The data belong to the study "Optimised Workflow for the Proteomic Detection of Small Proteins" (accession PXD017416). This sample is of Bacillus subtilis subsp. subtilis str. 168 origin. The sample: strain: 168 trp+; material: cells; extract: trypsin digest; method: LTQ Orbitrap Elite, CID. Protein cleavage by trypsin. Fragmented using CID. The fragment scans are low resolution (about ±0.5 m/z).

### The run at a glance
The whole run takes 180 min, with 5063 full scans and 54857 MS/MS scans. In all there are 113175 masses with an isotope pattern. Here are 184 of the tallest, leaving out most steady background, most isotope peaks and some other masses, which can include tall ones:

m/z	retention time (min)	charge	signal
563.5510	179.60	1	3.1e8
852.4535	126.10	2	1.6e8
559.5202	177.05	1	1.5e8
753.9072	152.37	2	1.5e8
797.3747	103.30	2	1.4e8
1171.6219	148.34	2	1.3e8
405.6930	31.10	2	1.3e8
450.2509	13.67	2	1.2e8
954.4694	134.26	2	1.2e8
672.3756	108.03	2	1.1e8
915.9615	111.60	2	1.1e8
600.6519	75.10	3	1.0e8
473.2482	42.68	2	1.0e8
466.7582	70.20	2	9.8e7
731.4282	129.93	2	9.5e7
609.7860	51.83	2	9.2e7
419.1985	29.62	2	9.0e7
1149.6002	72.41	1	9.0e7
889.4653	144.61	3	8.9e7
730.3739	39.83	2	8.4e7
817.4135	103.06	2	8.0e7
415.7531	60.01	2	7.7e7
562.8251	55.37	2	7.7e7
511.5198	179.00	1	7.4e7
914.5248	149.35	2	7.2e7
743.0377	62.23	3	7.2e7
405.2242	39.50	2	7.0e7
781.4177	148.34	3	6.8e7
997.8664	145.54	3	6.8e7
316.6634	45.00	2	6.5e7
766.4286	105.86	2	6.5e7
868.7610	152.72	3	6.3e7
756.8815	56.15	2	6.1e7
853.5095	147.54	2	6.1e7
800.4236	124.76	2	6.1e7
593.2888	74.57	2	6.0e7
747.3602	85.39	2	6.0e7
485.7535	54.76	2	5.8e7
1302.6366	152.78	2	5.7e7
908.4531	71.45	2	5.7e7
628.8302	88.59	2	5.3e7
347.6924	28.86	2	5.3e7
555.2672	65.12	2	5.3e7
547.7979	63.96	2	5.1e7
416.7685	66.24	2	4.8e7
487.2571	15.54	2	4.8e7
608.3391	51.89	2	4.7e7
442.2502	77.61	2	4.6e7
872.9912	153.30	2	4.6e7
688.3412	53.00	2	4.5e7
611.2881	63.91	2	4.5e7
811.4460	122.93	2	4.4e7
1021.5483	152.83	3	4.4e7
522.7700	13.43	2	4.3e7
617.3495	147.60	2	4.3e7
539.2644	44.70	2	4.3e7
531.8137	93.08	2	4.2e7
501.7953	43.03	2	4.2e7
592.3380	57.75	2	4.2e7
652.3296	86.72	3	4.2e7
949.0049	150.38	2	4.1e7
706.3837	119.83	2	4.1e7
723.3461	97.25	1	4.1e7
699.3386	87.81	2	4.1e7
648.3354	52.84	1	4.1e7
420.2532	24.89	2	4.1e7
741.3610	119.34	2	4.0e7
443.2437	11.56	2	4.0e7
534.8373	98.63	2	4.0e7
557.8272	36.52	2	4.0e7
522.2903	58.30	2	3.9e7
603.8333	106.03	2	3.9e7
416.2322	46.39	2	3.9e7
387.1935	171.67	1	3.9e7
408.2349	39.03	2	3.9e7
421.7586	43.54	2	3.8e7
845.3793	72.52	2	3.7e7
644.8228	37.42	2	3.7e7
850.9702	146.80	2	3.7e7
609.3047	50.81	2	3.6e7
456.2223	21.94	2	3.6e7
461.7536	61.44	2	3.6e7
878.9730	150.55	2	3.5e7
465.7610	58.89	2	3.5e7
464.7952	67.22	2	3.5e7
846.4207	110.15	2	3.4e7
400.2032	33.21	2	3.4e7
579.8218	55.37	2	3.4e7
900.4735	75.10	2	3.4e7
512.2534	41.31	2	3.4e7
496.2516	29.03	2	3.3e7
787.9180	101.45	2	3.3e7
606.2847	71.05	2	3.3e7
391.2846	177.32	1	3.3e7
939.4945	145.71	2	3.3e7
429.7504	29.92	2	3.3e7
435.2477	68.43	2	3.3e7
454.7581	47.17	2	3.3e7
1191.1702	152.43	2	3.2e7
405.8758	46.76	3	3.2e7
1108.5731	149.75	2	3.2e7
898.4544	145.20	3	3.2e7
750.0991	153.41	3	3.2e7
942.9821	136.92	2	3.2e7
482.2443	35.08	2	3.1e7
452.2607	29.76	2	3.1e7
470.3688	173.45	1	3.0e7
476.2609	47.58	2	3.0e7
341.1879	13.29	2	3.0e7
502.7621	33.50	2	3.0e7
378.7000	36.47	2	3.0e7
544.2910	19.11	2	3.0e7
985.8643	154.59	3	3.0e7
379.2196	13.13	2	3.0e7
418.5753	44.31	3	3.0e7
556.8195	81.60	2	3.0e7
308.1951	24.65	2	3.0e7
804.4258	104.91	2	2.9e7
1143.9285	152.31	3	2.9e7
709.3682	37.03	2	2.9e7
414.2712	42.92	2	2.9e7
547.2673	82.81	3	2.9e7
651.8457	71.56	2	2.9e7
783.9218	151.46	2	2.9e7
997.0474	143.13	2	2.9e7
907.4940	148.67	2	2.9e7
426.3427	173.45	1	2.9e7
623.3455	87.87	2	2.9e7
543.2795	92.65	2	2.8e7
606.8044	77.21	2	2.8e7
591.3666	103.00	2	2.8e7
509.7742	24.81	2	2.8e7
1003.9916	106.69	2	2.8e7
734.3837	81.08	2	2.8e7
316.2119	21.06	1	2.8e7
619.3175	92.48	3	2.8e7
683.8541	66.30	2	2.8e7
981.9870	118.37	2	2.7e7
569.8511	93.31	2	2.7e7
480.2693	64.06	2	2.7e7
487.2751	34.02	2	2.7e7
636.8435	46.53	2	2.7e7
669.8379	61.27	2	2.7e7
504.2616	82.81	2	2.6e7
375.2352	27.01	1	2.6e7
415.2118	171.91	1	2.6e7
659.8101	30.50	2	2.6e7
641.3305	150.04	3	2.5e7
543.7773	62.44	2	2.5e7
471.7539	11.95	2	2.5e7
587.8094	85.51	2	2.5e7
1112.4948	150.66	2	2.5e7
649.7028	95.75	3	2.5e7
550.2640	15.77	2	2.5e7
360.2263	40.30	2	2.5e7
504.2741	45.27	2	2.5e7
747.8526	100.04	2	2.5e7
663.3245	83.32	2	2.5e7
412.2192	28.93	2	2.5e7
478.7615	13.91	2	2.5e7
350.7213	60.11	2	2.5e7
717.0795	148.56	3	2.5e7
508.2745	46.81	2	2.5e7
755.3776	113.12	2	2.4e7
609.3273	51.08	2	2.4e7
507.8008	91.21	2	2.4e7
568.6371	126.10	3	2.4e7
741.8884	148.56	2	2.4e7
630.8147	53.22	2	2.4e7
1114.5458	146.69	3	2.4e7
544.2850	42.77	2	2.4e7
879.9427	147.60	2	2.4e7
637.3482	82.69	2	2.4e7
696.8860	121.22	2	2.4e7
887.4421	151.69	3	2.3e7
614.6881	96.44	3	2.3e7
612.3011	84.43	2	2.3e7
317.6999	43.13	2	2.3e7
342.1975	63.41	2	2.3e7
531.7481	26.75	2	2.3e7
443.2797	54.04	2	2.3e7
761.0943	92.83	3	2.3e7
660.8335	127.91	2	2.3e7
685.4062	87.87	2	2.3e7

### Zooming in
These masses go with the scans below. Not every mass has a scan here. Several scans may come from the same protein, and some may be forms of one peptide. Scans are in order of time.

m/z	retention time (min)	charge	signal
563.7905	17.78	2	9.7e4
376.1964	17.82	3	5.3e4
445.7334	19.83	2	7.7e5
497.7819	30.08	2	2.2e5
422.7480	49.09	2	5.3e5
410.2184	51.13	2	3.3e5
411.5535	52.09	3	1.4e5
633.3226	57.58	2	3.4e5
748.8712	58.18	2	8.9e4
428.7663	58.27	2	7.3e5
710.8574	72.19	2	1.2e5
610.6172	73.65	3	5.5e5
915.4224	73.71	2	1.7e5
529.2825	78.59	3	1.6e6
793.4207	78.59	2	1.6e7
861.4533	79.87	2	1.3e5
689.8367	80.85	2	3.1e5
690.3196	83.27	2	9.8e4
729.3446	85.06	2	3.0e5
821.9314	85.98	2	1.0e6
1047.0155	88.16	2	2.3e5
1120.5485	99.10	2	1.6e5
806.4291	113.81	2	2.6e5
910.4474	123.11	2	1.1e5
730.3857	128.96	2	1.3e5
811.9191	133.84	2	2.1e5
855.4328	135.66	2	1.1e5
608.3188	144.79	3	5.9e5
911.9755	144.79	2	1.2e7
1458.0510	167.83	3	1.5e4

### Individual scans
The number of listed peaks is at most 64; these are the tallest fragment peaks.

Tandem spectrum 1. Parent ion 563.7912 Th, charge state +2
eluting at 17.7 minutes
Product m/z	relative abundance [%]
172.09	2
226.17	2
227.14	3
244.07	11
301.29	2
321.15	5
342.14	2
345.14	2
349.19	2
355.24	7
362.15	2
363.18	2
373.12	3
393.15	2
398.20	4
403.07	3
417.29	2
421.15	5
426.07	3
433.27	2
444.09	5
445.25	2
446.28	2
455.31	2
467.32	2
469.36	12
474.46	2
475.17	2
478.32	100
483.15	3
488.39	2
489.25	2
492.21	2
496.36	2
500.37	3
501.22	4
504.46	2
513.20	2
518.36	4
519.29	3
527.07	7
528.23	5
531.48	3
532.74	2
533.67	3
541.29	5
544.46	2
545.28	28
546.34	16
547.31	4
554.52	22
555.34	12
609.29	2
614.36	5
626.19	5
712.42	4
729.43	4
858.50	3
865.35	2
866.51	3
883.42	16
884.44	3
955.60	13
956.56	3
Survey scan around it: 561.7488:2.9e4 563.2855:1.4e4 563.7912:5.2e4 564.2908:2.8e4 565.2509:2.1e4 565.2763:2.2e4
Proposed peptide: GNPEDIKEPK
Assignment confidence: 99%
Peak labels:
- y_2, 244.07
- y_3, 373.12
- y_4, 501.22
- y_5, 614.36
- y_6, 729.43
- y_7, 858.50
- y_8, 955.60
- y_8^2, 478.32
- b_2, 172.09
- b_4, 398.20
- b_5, 513.20
- b_6, 626.19
- b_8, 883.42
- y_2-NH3, 227.14
- y_3-H2O, 355.24
- y_6-NH3, 712.42
- y_8-H2O^2, 469.36
- b_6-NH3, 609.29
- b_8-H2O, 865.35
- b_8-NH3, 866.51
- precursor-H2O^2, 554.52
- b_8 M+1, 884.44
- y_8 M+1, 956.56

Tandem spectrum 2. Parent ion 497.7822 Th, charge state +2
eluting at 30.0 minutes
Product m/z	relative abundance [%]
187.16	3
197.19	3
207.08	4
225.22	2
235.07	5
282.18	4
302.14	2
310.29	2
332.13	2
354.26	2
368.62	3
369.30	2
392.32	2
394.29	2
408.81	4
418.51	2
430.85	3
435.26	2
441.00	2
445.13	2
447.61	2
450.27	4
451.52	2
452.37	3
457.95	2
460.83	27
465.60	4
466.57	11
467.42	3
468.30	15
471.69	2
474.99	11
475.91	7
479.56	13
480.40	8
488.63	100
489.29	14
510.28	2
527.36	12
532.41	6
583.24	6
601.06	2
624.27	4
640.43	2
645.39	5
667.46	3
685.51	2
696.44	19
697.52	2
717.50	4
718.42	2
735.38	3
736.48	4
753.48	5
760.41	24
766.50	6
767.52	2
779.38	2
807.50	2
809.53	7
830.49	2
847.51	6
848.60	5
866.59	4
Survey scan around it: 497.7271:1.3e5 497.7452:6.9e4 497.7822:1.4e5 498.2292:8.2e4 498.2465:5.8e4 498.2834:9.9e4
Proposed peptide: no confident match

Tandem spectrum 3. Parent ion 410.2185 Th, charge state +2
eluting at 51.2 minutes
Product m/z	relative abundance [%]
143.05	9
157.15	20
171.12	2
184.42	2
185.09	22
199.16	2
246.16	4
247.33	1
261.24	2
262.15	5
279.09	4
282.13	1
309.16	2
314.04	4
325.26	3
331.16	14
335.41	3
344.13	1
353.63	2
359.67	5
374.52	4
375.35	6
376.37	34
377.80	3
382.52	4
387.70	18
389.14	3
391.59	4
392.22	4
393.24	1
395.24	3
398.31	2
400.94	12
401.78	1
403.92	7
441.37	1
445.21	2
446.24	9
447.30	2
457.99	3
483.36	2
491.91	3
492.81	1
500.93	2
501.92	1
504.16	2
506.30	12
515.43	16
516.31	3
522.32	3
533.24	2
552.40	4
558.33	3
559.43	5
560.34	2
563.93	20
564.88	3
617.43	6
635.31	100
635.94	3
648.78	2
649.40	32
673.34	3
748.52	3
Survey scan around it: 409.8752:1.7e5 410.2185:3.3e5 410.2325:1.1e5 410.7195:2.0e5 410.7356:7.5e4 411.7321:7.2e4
Proposed peptide: ALEMLDK
Assignment confidence: 99%
Peak labels:
- y_2, 262.15
- y_4, 506.30
- y_5, 635.31
- y_6, 748.52
- b_2, 185.09
- b_4, 445.21
- b_5, 558.33
- b_6, 673.34
- a_2, 157.15

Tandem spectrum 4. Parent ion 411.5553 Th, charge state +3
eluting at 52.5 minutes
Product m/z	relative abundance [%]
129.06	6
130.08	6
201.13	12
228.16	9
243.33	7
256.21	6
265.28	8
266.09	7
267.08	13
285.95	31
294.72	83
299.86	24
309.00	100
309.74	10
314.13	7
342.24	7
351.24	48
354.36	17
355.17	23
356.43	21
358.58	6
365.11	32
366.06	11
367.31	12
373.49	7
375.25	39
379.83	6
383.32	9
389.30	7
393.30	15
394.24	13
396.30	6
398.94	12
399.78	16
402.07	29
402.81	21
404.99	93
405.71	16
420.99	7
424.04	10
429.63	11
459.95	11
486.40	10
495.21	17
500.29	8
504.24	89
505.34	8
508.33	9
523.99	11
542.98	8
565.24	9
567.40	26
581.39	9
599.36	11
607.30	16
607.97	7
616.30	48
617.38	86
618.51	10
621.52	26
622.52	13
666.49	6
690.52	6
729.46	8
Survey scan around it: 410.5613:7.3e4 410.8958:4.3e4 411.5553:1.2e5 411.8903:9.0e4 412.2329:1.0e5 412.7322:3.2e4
Proposed peptide: WKDSVLEVEK
Assignment confidence: 99%
Peak labels:
- y_3, 375.25
- y_4, 504.24
- y_5, 617.38
- y_6^2, 358.58
- y_8^2, 459.95
- y_9^2, 523.99
- b_5, 616.30
- b_6, 729.46
- b_6^2, 365.11
- b_7^2, 429.63
- y_1-H2O, 129.06
- y_1-NH3, 130.08
- b_4-NH3, 500.29
- b_5^2 or y_5^2, 309.00
- precursor-H2O^3, 405.71
- y_4 M+1, 505.34
- y_5 M+1, 618.51

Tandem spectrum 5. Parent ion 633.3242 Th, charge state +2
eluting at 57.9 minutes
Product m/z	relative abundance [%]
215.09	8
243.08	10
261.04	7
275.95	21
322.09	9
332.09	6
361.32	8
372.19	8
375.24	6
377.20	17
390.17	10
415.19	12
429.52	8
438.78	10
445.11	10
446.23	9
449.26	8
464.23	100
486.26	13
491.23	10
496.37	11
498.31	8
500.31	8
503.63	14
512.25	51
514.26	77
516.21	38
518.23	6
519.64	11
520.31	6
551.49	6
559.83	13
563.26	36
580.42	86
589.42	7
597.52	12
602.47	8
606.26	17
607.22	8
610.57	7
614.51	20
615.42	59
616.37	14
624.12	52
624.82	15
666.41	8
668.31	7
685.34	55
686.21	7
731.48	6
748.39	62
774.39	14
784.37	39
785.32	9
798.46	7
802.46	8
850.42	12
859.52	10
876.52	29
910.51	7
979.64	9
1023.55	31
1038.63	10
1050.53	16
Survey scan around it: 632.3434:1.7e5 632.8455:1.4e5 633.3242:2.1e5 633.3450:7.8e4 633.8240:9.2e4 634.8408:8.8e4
Proposed peptide: ELFQNAVSTEK
Assignment confidence: 99%
Peak labels:
- y_3, 377.20
- y_4, 464.23
- y_5, 563.26
- y_7, 748.39
- y_8, 876.52
- y_8^2, 438.78
- y_9, 1023.55
- y_9^2, 512.25
- b_2, 243.08
- b_3, 390.17
- b_4, 518.23
- b_7, 802.46
- y_7-NH3, 731.48
- b_3-H2O, 372.19
- b_4-H2O, 500.31
- b_6-H2O, 685.34
- b_7-H2O, 784.37
- a_2, 215.09
- a_7, 774.39
- precursor-H2O^2, 624.12
- b_6-H2O M+1, 686.21
- b_7-H2O M+1, 785.32

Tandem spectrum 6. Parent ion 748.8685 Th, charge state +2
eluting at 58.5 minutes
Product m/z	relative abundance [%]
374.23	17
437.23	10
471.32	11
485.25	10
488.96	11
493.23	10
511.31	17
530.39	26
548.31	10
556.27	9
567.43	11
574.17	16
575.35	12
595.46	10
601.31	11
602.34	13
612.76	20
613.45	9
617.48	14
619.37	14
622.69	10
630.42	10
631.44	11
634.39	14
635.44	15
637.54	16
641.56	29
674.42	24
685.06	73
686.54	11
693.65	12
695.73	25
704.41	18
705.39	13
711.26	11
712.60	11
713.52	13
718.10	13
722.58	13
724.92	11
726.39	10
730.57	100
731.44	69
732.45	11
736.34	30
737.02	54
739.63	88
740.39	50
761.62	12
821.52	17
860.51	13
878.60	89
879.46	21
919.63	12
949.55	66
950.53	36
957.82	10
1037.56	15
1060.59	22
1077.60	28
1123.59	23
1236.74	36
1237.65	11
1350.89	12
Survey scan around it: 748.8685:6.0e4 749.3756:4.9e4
Proposed peptide: GASGFQAGFYHLNK
Assignment confidence: 99%
Peak labels:
- y_3, 374.23
- y_4, 511.31
- y_5, 674.42
- y_6, 821.52
- y_7, 878.60
- y_8, 949.55
- y_9, 1077.60
- y_11^2, 641.56
- y_12^2, 685.06
- b_6, 548.31
- b_7, 619.37
- b_11, 1123.59
- b_12, 1236.74
- y_9-NH3, 1060.59
- b_6-H2O, 530.39
- b_7-H2O, 601.31
- b_7-NH3, 602.34
- precursor-H2O^2, 739.63
- y_7 M+1, 879.46
- y_8 M+1, 950.53
- b_12 M+1, 1237.65

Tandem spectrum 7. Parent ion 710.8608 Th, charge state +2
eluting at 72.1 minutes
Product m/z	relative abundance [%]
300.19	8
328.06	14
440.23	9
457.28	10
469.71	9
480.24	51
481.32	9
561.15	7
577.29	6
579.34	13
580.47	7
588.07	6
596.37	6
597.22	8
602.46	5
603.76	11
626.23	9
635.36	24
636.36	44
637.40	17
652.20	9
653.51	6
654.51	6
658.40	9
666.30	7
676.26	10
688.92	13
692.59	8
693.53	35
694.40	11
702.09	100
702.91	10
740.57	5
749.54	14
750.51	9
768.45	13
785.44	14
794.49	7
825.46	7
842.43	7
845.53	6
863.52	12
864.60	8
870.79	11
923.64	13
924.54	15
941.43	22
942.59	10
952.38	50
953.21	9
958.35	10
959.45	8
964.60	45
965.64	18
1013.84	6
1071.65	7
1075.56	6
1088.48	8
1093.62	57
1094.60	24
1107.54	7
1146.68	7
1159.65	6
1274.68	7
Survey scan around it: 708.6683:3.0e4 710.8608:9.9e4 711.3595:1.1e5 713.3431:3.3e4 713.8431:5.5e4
Proposed peptide: GGNVETNIGVFADK
Assignment confidence: 90%
Peak labels:
- y_4, 480.24
- y_5, 579.34
- y_6, 636.36
- y_7, 749.54
- y_8, 863.52
- y_9, 964.60
- y_10, 1093.62
- b_4, 328.06
- b_5, 457.28
- b_8, 785.44
- b_9, 842.43
- b_10, 941.43
- b_11, 1088.48
- b_12, 1159.65
- b_13, 1274.68
- y_8-H2O, 845.53
- y_10-H2O, 1075.56
- b_5-NH3, 440.23
- b_8-NH3, 768.45
- b_9-NH3, 825.46
- b_10-NH3, 924.54
- b_11-NH3, 1071.65
- a_4, 300.19
- precursor-H2O^2, 702.09
- y_4 M+1, 481.32
- y_6 M+1, 637.40
- y_8 M+1, 864.60
- b_10 M+1, 942.59
- y_9 M+1, 965.64
- y_10 M+1, 1094.60

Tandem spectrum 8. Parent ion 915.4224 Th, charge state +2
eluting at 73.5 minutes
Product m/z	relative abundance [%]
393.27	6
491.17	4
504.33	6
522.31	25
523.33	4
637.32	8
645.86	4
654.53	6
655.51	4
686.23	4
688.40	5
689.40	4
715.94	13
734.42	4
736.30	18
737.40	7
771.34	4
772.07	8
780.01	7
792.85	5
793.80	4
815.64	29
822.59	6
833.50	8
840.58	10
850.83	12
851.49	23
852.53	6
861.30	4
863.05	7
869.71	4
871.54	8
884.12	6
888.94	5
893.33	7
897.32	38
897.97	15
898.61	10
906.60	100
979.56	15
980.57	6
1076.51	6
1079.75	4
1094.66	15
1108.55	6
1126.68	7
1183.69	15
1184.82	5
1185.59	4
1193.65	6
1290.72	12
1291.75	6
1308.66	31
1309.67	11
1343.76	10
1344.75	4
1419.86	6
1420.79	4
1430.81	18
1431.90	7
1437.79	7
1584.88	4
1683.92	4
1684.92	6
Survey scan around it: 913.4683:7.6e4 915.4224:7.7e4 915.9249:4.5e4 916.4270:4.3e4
Proposed peptide: EAAQSC[Carbamidomethyl]GFKDVDEFVK
Assignment confidence: 99%
Peak labels:
- y_3, 393.27
- y_4, 522.31
- y_5, 637.32
- y_6, 736.30
- y_9, 1126.68
- y_10, 1183.69
- y_11, 1343.76
- y_12, 1430.81
- y_12^2, 715.94
- y_13^2, 780.01
- y_14^2, 815.64
- y_15^2, 850.83
- b_10, 1094.66
- b_11, 1193.65
- b_12, 1308.66
- b_13, 1437.79
- b_14, 1584.88
- y_4-H2O, 504.33
- y_9-H2O, 1108.55
- b_7-H2O, 686.23
- b_10-H2O, 1076.51
- b_12-H2O, 1290.72
- b_13-H2O, 1419.86
- b_8-H2O or y_7-H2O, 833.50
- y_7 or b_8, 851.49
- y_8 or b_9, 979.56
- precursor-H2O^2, 906.60
- y_4 M+1, 523.33
- y_6 M+1, 737.40
- y_10 M+1, 1184.82
- b_12 M+1, 1309.67
- y_11 M+1, 1344.75
- y_12 M+1, 1431.90

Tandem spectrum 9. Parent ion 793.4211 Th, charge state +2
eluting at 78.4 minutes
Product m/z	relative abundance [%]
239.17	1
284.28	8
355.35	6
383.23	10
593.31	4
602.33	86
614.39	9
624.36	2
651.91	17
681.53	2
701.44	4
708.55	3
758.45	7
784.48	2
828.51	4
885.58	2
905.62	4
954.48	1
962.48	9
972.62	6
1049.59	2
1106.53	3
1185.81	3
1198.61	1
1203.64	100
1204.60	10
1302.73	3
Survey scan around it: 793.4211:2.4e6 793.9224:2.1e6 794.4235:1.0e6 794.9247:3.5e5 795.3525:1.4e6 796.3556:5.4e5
Proposed peptide: VAIVPGSGFGSPENVR
Assignment confidence: 99%
Peak labels:
- y_5, 614.39
- y_6, 701.44
- y_7, 758.45
- y_8, 905.62
- y_9, 962.48
- y_10, 1049.59
- y_11, 1106.53
- y_12, 1203.64
- y_12^2, 602.33
- y_13, 1302.73
- y_13^2, 651.91
- y_14^2, 708.55
- b_3, 284.28
- b_4, 383.23
- b_7, 624.36
- b_8, 681.53
- b_9, 828.51
- b_10, 885.58
- b_11, 972.62
- b_13, 1198.61
- y_12-H2O^2, 593.31
- b_11-H2O, 954.48
- a_4, 355.35
- y_12 M+1, 1204.60

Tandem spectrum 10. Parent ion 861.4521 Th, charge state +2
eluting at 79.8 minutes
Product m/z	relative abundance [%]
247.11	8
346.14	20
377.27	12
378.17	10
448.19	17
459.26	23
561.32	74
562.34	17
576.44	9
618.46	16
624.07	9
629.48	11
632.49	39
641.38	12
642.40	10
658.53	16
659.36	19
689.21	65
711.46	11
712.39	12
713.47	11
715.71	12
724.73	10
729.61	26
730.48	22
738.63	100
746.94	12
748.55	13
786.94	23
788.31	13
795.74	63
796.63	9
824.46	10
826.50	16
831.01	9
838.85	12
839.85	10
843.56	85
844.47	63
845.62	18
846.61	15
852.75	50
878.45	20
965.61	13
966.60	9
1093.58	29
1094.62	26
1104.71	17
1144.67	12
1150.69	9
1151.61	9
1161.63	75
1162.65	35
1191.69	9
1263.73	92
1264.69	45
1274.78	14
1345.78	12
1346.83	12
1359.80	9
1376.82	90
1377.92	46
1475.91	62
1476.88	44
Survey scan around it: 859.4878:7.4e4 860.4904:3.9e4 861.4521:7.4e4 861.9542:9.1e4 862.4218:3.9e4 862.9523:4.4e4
Proposed peptide: HAPAAIGPYSQGIIVNN
Assignment confidence: 99%
Peak labels:
- y_2, 247.11
- y_3, 346.14
- y_4, 459.26
- y_6, 629.48
- y_8, 844.47
- y_10, 1104.71
- y_11, 1161.63
- y_12, 1274.78
- y_13, 1345.78
- b_4, 377.27
- b_5, 448.19
- b_6, 561.32
- b_7, 618.46
- b_9, 878.45
- b_10, 965.61
- b_11, 1093.58
- b_12, 1150.69
- b_13, 1263.73
- b_13^2, 632.49
- b_14, 1376.82
- b_15, 1475.91
- b_15^2, 738.63
- b_16^2, 795.74
- y_8-H2O, 826.50
- b_14-NH3, 1359.80
- precursor-H2O^2, 852.75
- b_6 M+1, 562.34
- y_8 M+1, 845.62
- b_10 M+1, 966.60
- y_11 M+1, 1162.65
- b_13 M+1, 1264.69
- y_13 M+1, 1346.83
- b_14 M+1, 1377.92
- b_15 M+1, 1476.88

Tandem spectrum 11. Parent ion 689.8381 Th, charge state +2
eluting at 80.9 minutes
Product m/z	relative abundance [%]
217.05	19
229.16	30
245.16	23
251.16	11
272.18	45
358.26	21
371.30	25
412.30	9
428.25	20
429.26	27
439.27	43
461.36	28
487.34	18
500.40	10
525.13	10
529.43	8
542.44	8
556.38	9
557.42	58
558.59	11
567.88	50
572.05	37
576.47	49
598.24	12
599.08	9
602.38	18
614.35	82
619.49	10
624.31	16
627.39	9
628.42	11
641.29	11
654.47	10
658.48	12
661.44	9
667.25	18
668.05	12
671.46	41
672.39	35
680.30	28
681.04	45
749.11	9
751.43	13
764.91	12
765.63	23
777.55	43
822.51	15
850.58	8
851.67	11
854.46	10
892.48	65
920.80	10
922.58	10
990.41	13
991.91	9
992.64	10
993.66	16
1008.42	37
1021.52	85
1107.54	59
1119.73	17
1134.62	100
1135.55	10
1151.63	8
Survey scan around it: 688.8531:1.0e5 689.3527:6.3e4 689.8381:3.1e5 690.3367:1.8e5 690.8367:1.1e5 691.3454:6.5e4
Proposed peptide: MIIEDYGGEVPR
Assignment confidence: 99%
Peak labels:
- y_2, 272.18
- y_3, 371.30
- y_4, 500.40
- y_5, 557.42
- y_6, 614.35
- y_7, 777.55
- y_8, 892.48
- y_9, 1021.52
- y_10, 1134.62
- y_10^2, 567.88
- b_2, 245.16
- b_3, 358.26
- b_4, 487.34
- b_5, 602.38
- b_7, 822.51
- b_9, 1008.42
- b_10, 1107.54
- b_9-H2O, 990.41
- precursor-H2O^2, 681.04
- y_5 M+1, 558.59
- y_10 M+1, 1135.55

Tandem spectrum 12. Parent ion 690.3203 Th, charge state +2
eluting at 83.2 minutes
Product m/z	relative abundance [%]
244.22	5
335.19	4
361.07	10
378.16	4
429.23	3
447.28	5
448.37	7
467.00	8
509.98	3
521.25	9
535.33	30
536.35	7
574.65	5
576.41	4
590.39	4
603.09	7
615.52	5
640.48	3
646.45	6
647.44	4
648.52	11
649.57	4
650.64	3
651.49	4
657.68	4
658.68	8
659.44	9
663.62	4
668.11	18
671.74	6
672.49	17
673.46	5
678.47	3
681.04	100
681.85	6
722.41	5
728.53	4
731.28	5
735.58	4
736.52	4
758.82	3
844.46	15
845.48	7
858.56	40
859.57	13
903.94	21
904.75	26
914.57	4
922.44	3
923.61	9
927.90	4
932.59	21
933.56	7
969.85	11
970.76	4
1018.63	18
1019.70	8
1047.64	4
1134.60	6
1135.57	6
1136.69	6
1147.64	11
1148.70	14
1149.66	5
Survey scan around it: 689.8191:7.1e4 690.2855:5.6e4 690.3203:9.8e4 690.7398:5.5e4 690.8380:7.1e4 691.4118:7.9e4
Proposed peptide: C[Carbamidomethyl]AEC[Carbamidomethyl]PLLSLC[Carbamidomethyl]R with an M+1 precursor
Assignment confidence: 99%
Peak labels:
- y_2, 335.19
- y_3, 448.37
- y_4, 535.33
- y_5, 648.52
- y_7, 858.56
- y_8, 1018.63
- y_8^2, 509.98
- y_9, 1147.64
- b_3, 361.07
- b_4, 521.25
- b_6, 731.28
- b_7, 844.46
- precursor-H2O^2, 681.04
- y_4 M+1, 536.35
- y_5 M+1, 649.57
- b_7 M+1, 845.48
- y_7 M+1, 859.57
- y_8 M+1, 1019.70

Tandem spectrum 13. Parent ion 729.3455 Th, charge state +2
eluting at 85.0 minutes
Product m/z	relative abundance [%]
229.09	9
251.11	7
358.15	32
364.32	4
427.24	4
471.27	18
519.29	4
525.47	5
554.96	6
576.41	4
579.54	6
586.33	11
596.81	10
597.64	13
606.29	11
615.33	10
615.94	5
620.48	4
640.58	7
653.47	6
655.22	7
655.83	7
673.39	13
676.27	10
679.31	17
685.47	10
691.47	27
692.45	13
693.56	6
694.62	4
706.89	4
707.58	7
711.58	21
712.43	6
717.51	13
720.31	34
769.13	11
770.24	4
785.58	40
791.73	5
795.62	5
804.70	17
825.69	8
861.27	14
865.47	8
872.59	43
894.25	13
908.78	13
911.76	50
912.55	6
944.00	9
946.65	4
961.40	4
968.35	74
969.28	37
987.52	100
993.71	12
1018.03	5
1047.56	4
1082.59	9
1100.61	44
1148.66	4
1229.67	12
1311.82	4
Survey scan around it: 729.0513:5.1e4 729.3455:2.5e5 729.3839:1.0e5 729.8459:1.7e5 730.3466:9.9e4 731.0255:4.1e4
Proposed peptide: DLEIDSPYNTYK
Assignment confidence: 99%
Peak labels:
- y_4, 525.47
- y_6, 785.58
- y_7, 872.59
- y_8, 987.52
- y_9, 1100.61
- y_10, 1229.67
- y_10^2, 615.33
- b_2, 229.09
- b_3, 358.15
- b_4, 471.27
- b_5, 586.33
- b_6, 673.39
- b_9, 1047.56
- b_10, 1148.66
- y_9-H2O, 1082.59
- precursor-H2O^2, 720.31

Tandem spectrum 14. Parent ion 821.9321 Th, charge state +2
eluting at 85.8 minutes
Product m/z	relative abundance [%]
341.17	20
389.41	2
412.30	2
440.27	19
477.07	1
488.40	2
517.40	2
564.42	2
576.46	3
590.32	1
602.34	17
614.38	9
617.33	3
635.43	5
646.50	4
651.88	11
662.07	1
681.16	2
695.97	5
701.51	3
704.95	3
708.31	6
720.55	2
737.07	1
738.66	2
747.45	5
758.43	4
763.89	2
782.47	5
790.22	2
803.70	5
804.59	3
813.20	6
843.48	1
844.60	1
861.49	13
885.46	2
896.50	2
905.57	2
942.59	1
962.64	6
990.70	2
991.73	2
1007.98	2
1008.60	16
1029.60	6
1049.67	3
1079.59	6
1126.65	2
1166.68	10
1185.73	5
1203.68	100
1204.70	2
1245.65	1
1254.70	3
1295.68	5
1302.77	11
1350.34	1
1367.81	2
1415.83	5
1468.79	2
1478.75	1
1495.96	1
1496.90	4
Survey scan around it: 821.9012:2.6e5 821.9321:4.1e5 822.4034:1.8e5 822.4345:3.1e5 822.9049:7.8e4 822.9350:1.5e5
Relative to scan 9, the neutral mass is about 57.02 Da heavier. The peaks in common include that scan's y_7, y_8, y_9, y_10, y_12, y_12^2, y_13 and y_13^2. Moved by the same mass: that scan's b_3 to 341.17, b_4 to 440.27, b_10 to 942.59, b_11 to 1029.60.
Proposed peptide: [Carbamidomethyl]-VAIVPGSGFGSPENVR
Assignment confidence: 75%
Peak labels:
- y_5, 614.38
- y_6, 701.51
- y_7, 758.43
- y_8, 905.57
- y_9, 962.64
- y_10, 1049.67
- y_12, 1203.68
- y_12^2, 602.34
- y_13, 1302.77
- y_13^2, 651.88
- y_14, 1415.83
- b_3, 341.17
- b_4, 440.27
- b_10, 942.59
- b_11, 1029.60
- b_12, 1126.65
- y_12-H2O, 1185.73
- b_6-H2O, 576.46
- b_8-H2O, 720.55
- precursor-H2O^2, 813.20
- y_12 M+1, 1204.70

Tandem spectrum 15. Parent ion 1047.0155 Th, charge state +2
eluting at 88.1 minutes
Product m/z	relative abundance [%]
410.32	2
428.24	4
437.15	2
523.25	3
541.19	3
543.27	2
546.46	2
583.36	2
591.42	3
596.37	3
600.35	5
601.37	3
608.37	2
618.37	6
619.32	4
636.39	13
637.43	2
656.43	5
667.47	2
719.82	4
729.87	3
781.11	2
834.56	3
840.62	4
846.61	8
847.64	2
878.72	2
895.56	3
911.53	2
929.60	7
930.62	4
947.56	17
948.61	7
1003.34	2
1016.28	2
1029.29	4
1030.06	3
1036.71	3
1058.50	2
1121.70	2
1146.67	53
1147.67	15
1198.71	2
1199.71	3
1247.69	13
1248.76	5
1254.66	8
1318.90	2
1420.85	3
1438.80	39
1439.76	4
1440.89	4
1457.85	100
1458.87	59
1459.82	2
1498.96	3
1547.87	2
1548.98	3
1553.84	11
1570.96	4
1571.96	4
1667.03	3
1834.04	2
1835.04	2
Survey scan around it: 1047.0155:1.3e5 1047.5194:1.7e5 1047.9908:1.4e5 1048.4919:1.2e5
Proposed peptide: YSSGQIPLTPSGEMVNGDIK
Assignment confidence: 90%
Peak labels:
- y_5, 546.46
- y_11, 1146.67
- y_12, 1247.69
- y_14, 1457.85
- y_15, 1570.96
- b_5, 523.25
- b_6, 636.39
- b_8, 846.61
- b_9, 947.56
- b_15, 1547.87
- y_15-NH3, 1553.84
- b_6-H2O, 618.37
- b_9-H2O, 929.60
- a_6, 608.37
- a_14, 1420.85
- b_6 M+1, 637.43
- b_8 M+1, 847.64
- b_9 M+1, 948.61
- y_11 M+1, 1147.67
- y_12 M+1, 1248.76
- y_14 M+1, 1458.87
- y_15 M+1, 1571.96

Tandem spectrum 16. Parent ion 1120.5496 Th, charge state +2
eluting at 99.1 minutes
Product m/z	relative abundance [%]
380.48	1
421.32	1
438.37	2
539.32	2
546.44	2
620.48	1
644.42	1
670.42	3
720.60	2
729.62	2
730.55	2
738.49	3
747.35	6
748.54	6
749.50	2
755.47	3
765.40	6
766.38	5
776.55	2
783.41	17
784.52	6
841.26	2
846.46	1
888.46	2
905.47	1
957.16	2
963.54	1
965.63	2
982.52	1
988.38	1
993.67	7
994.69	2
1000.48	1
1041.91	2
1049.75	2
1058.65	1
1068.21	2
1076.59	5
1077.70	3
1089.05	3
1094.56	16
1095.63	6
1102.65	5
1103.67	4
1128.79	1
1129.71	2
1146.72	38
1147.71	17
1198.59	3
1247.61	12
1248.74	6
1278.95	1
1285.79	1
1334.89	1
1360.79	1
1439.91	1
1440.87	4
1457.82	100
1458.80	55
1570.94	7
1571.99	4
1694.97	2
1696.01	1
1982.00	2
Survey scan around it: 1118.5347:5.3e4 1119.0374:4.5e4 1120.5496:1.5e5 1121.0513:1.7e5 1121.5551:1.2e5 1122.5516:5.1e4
Against scan 15, this peptide measures about 147.07 Da heavier. Recurring here: that scan's y_11, y_12, y_14 and y_15. Moved by the same mass: that scan's b_5 to 670.42 (b_6 here), b_6 to 783.41 (b_7 here), b_8 to 993.67 (b_9 here), b_9 to 1094.56 (b_10 here), b_15 to 1694.97 (b_16 here).
Proposed peptide: FYSSGQIPLTPSGEMVNGDIK
Assignment confidence: 99%
Peak labels:
- y_11, 1146.72
- y_12, 1247.61
- y_14, 1457.82
- y_14^2, 729.62
- y_15, 1570.94
- b_6, 670.42
- b_7, 783.41
- b_9, 993.67
- b_10, 1094.56
- b_16, 1694.97
- y_8-NH3, 888.46
- y_14-NH3, 1440.87
- b_7-H2O, 765.40
- b_10-H2O, 1076.59
- a_7, 755.47
- b_7 M+1, 784.52
- b_9 M+1, 994.69
- b_10 M+1, 1095.63
- y_11 M+1, 1147.71
- y_12 M+1, 1248.74
- y_14 M+1, 1458.80
- y_15 M+1, 1571.99
- b_16 M+1, 1696.01

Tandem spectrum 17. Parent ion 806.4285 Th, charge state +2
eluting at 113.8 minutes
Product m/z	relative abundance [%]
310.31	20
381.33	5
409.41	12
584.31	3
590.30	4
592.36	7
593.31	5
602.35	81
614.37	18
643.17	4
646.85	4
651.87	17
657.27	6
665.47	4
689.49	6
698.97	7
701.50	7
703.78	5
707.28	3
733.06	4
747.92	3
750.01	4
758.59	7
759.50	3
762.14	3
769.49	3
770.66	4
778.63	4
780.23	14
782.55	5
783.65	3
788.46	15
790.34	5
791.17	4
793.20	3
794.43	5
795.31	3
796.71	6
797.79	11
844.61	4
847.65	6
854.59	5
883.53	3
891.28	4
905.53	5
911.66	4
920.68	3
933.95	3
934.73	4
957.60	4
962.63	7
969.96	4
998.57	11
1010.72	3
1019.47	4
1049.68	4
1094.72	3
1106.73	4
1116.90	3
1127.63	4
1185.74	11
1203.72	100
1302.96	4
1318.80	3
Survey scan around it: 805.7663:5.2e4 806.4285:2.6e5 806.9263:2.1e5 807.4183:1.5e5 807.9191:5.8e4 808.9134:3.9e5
Against scan 9, the neutral mass is about 26.01 Da heavier. Recurring here: scan 9's y_7, y_8, y_9, y_10, y_11, y_12, y_12^2 and y_13^2. Moved by the same mass: scan 9's b_3 to 310.31, b_4 to 409.41, b_9 to 854.59, b_10 to 911.66, b_11 to 998.57.
Proposed peptide: [Delta:H(2)C(2)]-VAIVPGSGFGSPENVR
Assignment confidence: 85%
Peak labels:
- y_5, 614.37
- y_6, 701.50
- y_7, 758.59
- y_8, 905.53
- y_9, 962.63
- y_10, 1049.68
- y_11, 1106.73
- y_12, 1203.72
- y_12^2, 602.35
- y_13^2, 651.87
- b_3, 310.31
- b_4, 409.41
- b_9, 854.59
- b_10, 911.66
- b_11, 998.57
- y_12-H2O, 1185.74
- b_8-H2O, 689.49
- a_4, 381.33
- precursor-H2O^2, 797.79
- y_7 M+1, 759.50

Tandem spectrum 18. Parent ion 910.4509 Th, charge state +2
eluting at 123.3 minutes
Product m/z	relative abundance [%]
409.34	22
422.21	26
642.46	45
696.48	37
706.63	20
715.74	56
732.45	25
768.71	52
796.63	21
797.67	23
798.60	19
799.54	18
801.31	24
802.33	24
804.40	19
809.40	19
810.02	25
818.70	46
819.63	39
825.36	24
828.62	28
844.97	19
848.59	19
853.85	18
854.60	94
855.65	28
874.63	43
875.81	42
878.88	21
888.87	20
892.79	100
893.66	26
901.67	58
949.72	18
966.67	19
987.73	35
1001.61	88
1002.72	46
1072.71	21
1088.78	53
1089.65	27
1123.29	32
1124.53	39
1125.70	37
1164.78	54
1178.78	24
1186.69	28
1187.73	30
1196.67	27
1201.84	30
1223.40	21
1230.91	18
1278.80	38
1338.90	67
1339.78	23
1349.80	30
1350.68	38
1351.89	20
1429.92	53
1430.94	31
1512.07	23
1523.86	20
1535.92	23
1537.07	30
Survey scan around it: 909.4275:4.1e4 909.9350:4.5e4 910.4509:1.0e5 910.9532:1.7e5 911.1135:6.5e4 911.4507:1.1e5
Proposed peptide: FNEPMLTIEDAAAEIR
Assignment confidence: 90%
Peak labels:
- y_8, 874.63
- y_9, 987.73
- y_10, 1088.78
- y_11, 1201.84
- y_13, 1429.92
- y_13^2, 715.74
- b_6, 732.45
- precursor-H2O^2, 901.67
- y_10 M+1, 1089.65
- y_13 M+1, 1430.94

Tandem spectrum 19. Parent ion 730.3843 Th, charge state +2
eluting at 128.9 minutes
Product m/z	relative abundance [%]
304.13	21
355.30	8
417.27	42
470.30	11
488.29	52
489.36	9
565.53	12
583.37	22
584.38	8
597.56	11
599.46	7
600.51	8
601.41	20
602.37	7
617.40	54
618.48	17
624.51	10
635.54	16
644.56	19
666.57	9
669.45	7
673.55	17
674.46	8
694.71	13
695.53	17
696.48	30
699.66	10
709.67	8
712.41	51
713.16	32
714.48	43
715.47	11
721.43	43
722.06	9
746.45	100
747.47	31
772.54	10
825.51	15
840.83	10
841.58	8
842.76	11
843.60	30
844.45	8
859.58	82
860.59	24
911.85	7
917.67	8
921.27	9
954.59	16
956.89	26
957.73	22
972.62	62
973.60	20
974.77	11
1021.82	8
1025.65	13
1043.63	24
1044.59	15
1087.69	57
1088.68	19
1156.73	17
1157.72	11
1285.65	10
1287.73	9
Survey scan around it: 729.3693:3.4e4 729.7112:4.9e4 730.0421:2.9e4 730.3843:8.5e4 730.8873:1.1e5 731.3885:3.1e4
Proposed peptide: ATSLDLLEEAIER
Assignment confidence: 99%
Peak labels:
- y_2, 304.13
- y_3, 417.27
- y_5, 617.40
- y_6, 746.45
- y_7, 859.58
- y_8, 972.62
- y_9, 1087.69
- y_11, 1287.73
- y_11^2, 644.56
- b_6, 601.41
- b_7, 714.48
- b_8, 843.60
- b_10, 1043.63
- b_11, 1156.73
- b_12, 1285.65
- y_5-H2O, 599.46
- y_5-NH3, 600.51
- y_7-H2O, 841.58
- b_4-H2O, 355.30
- b_5-H2O, 470.30
- b_6-H2O, 583.37
- b_7-H2O, 696.48
- b_8-H2O, 825.51
- b_10-H2O, 1025.65
- b_5 or y_4, 488.29
- b_9-H2O or y_8-H2O, 954.59
- precursor-H2O^2, 721.43
- b_6-H2O M+1, 584.38
- b_6 M+1, 602.37
- y_5 M+1, 618.48
- b_7 M+1, 715.47
- y_6 M+1, 747.47
- b_8 M+1, 844.45
- y_7 M+1, 860.59
- y_8 M+1, 973.60
- b_10 M+1, 1044.59
- y_9 M+1, 1088.68
- b_11 M+1, 1157.72

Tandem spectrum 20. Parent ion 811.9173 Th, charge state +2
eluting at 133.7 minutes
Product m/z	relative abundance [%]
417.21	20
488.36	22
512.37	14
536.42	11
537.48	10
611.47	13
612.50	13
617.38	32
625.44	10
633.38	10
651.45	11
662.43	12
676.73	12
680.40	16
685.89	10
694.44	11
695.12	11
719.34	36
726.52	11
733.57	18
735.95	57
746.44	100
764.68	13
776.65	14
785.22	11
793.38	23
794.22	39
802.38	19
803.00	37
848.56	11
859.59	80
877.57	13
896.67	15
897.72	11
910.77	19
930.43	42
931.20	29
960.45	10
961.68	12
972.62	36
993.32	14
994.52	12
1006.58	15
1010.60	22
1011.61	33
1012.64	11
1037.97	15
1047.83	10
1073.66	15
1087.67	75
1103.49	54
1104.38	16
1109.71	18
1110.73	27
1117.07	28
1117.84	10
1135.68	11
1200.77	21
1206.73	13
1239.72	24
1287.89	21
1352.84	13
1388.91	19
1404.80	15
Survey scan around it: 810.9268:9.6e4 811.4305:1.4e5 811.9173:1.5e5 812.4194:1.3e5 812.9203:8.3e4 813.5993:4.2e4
Against scan 19, this peptide measures about 163.07 Da heavier. The peaks in common include that scan's y_3, y_5, y_6, y_7, y_8, y_9 and y_11. Shifted by that mass: that scan's b_7 to 877.57 (b_8 here), b_8 to 1006.58 (b_9 here), b_10 to 1206.73 (b_11 here).
Proposed peptide: YATSLDLLEEAIER
Assignment confidence: 99%
Peak labels:
- y_3, 417.21
- y_4, 488.36
- y_5, 617.38
- y_6, 746.44
- y_7, 859.59
- y_8, 972.62
- y_9, 1087.67
- y_10, 1200.77
- y_11, 1287.89
- y_12, 1388.91
- y_12^2, 695.12
- b_5, 536.42
- b_6, 651.45
- b_8, 877.57
- b_9, 1006.58
- b_10, 1135.68
- b_11, 1206.73
- b_6-H2O, 633.38
- precursor-H2O^2, 803.00

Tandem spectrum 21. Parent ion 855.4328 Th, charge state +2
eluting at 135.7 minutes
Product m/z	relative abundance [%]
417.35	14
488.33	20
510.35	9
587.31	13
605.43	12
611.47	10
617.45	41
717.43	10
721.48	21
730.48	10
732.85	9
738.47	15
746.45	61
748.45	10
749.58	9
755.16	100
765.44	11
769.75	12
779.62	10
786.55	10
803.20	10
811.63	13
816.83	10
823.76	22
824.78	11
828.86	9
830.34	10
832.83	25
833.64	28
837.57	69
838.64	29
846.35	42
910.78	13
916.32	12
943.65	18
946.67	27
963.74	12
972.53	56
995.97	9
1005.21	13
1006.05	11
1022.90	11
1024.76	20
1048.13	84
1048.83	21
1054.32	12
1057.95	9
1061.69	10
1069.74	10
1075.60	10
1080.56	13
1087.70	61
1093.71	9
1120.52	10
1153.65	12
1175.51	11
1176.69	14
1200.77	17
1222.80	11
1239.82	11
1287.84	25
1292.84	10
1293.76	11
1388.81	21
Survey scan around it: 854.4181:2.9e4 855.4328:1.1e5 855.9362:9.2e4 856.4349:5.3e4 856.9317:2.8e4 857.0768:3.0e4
Compared with scan 20, the neutral mass is about 87.03 Da heavier. Recurring here: that scan's y_3, y_4, y_5, y_6, y_8, y_9, y_10 and y_11. Shifted by that mass: that scan's b_6 to 738.47 (b_7 here), b_9 to 1093.71 (b_10 here), b_10 to 1222.80 (b_11 here), b_11 to 1293.76 (b_12 here).
Proposed peptide: SYATSLDLLEEAIER
Assignment confidence: 99%
Peak labels:
- y_3, 417.35
- y_4, 488.33
- y_5, 617.45
- y_6, 746.45
- y_8, 972.53
- y_9, 1087.70
- y_10, 1200.77
- y_11, 1287.84
- y_13^2, 730.48
- b_5, 510.35
- b_7, 738.47
- b_10, 1093.71
- b_11, 1222.80
- b_12, 1293.76
- b_6-H2O, 605.43
- b_9-H2O, 946.67
- b_10-H2O, 1075.60
- y_12 or b_13-H2O, 1388.81
- precursor-H2O^2, 846.35

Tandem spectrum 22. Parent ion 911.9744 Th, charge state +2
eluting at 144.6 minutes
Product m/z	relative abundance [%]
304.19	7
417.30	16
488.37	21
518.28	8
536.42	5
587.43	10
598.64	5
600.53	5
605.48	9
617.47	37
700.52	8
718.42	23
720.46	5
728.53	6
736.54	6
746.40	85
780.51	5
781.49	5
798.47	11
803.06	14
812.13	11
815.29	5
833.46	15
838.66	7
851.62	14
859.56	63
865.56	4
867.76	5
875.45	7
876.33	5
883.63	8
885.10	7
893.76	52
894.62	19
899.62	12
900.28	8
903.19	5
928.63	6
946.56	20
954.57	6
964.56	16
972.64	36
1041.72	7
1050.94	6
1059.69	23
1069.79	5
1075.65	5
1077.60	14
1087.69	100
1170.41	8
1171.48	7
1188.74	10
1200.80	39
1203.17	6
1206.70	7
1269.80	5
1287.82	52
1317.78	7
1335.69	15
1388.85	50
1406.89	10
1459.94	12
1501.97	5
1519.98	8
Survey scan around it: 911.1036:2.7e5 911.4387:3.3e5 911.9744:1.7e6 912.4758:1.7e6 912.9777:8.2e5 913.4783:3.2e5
Relative to scan 21, the neutral mass is about 113.08 Da heavier. Recurring here: scan 21's y_4, y_5, y_6, y_8, y_9, y_10 and y_11. Shifted by that mass: that scan's b_7 to 851.62 (b_8 here), b_10 to 1206.70 (b_11 here), b_11 to 1335.69 (b_12 here), b_12 to 1406.89 (b_13 here).
Proposed peptide: LSYATSLDLLEEAIER
Assignment confidence: 99%
Peak labels:
- y_2, 304.19
- y_4, 488.37
- y_5, 617.47
- y_6, 746.40
- y_7, 859.56
- y_8, 972.64
- y_9, 1087.69
- y_10, 1200.80
- y_11, 1287.82
- y_12, 1388.85
- y_13, 1459.94
- y_14^2, 812.13
- b_5, 536.42
- b_7, 736.54
- b_8, 851.62
- b_9, 964.56
- b_10, 1077.60
- b_11, 1206.70
- b_12, 1335.69
- b_13, 1406.89
- b_14, 1519.98
- y_6-H2O, 728.53
- y_8-H2O, 954.57
- y_9-H2O, 1069.79
- y_11-H2O, 1269.80
- y_14-H2O^2, 803.06
- b_5-H2O, 518.28
- b_6-H2O, 605.48
- b_7-H2O, 718.42
- b_8-H2O, 833.46
- b_9-H2O, 946.56
- b_10-H2O, 1059.69
- b_11-H2O, 1188.74
- b_12-H2O, 1317.78
- b_14-H2O, 1501.97
- y_3 or b_4-H2O, 417.30
- precursor-H2O^2, 903.19

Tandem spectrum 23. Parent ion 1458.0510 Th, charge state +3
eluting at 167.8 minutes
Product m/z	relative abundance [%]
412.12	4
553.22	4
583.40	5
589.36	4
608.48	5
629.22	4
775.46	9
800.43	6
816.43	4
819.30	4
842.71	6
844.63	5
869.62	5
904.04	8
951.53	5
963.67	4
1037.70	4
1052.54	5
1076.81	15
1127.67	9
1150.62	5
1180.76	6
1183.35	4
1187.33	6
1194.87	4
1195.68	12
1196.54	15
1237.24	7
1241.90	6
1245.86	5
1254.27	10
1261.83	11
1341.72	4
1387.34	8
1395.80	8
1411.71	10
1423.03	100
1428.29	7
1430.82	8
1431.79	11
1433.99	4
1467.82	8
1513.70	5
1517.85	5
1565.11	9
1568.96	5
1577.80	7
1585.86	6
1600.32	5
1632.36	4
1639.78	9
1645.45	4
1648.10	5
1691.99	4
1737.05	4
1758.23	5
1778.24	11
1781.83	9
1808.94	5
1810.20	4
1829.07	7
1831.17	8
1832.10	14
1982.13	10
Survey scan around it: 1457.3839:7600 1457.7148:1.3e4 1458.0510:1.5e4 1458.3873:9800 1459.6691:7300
Proposed peptide: no reliable match

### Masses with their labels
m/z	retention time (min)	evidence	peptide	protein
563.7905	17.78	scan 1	GNPEDIKEPK	ytrF
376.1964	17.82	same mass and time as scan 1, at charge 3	GNPEDIKEPK	ytrF
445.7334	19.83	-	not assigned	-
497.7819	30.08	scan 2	not assigned	-
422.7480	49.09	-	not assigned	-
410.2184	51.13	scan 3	ALEMLDK	yrrB
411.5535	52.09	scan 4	WKDSVLEVEK	nth
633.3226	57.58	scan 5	ELFQNAVSTEK	resE
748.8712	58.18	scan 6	GASGFQAGFYHLNK	mltG
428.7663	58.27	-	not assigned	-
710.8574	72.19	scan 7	GGNVETNIGVFADK	ytrF
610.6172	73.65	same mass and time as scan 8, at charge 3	EAAQSC[Carbamidomethyl]GFKDVDEFVK	aspB
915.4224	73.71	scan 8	EAAQSC[Carbamidomethyl]GFKDVDEFVK	aspB
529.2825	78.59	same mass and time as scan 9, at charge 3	VAIVPGSGFGSPENVR	aspB
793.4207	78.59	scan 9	VAIVPGSGFGSPENVR	aspB
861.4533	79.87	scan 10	HAPAAIGPYSQGIIVNN	ridA
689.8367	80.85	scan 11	MIIEDYGGEVPR	nth
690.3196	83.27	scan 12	C[Carbamidomethyl]AEC[Carbamidomethyl]PLLSLC[Carbamidomethyl]R with an M+1 precursor	nth
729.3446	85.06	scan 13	DLEIDSPYNTYK	mltG
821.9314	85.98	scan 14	[Carbamidomethyl]-VAIVPGSGFGSPENVR (uncertain)	aspB, if the peptide is right
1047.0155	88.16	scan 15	YSSGQIPLTPSGEMVNGDIK	ridA
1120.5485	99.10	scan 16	FYSSGQIPLTPSGEMVNGDIK	ridA
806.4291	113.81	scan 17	[Delta:H(2)C(2)]-VAIVPGSGFGSPENVR	aspB
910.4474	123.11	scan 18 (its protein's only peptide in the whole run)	FNEPMLTIEDAAAEIR	ecfAB (rests on one peptide)
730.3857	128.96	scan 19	ATSLDLLEEAIER	aspB
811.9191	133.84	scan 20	YATSLDLLEEAIER	aspB
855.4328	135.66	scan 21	SYATSLDLLEEAIER	aspB
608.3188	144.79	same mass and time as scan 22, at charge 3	LSYATSLDLLEEAIER	aspB
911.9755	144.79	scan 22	LSYATSLDLLEEAIER	aspB
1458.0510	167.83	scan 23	not assigned	-

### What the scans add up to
- Scans 1 and 7: 2 peptides of ABC transporter permease YtrF (ytrF, O35005). These scans cover residues 166-175 and 245-258 of its 436 residues.
- Scans 4, 11 and 12: 3 peptides of Endonuclease III (nth, P39788). These scans cover residues 96-107, 154-163 and 196-206 of its 219 residues.
- Scans 6 and 13: 2 peptides of Endolytic murein transglycosylase (mltG, O34758). These scans cover residues 87-100 and 287-298 of its 360 residues.
- Scans 8, 9, 17, 19, 20, 21 and 22: 6 peptides of Aspartate aminotransferase (aspB, P53001). These scans cover residues 330-345 and 353-384 of its 393 residues. Scan 14 may belong here too.
- Scans 10, 15 and 16: 3 peptides of 2-iminobutanoate/2-iminopropanoate deaminase (ridA, P37552). These scans cover residues 9-25 and 27-47 of its 125 residues.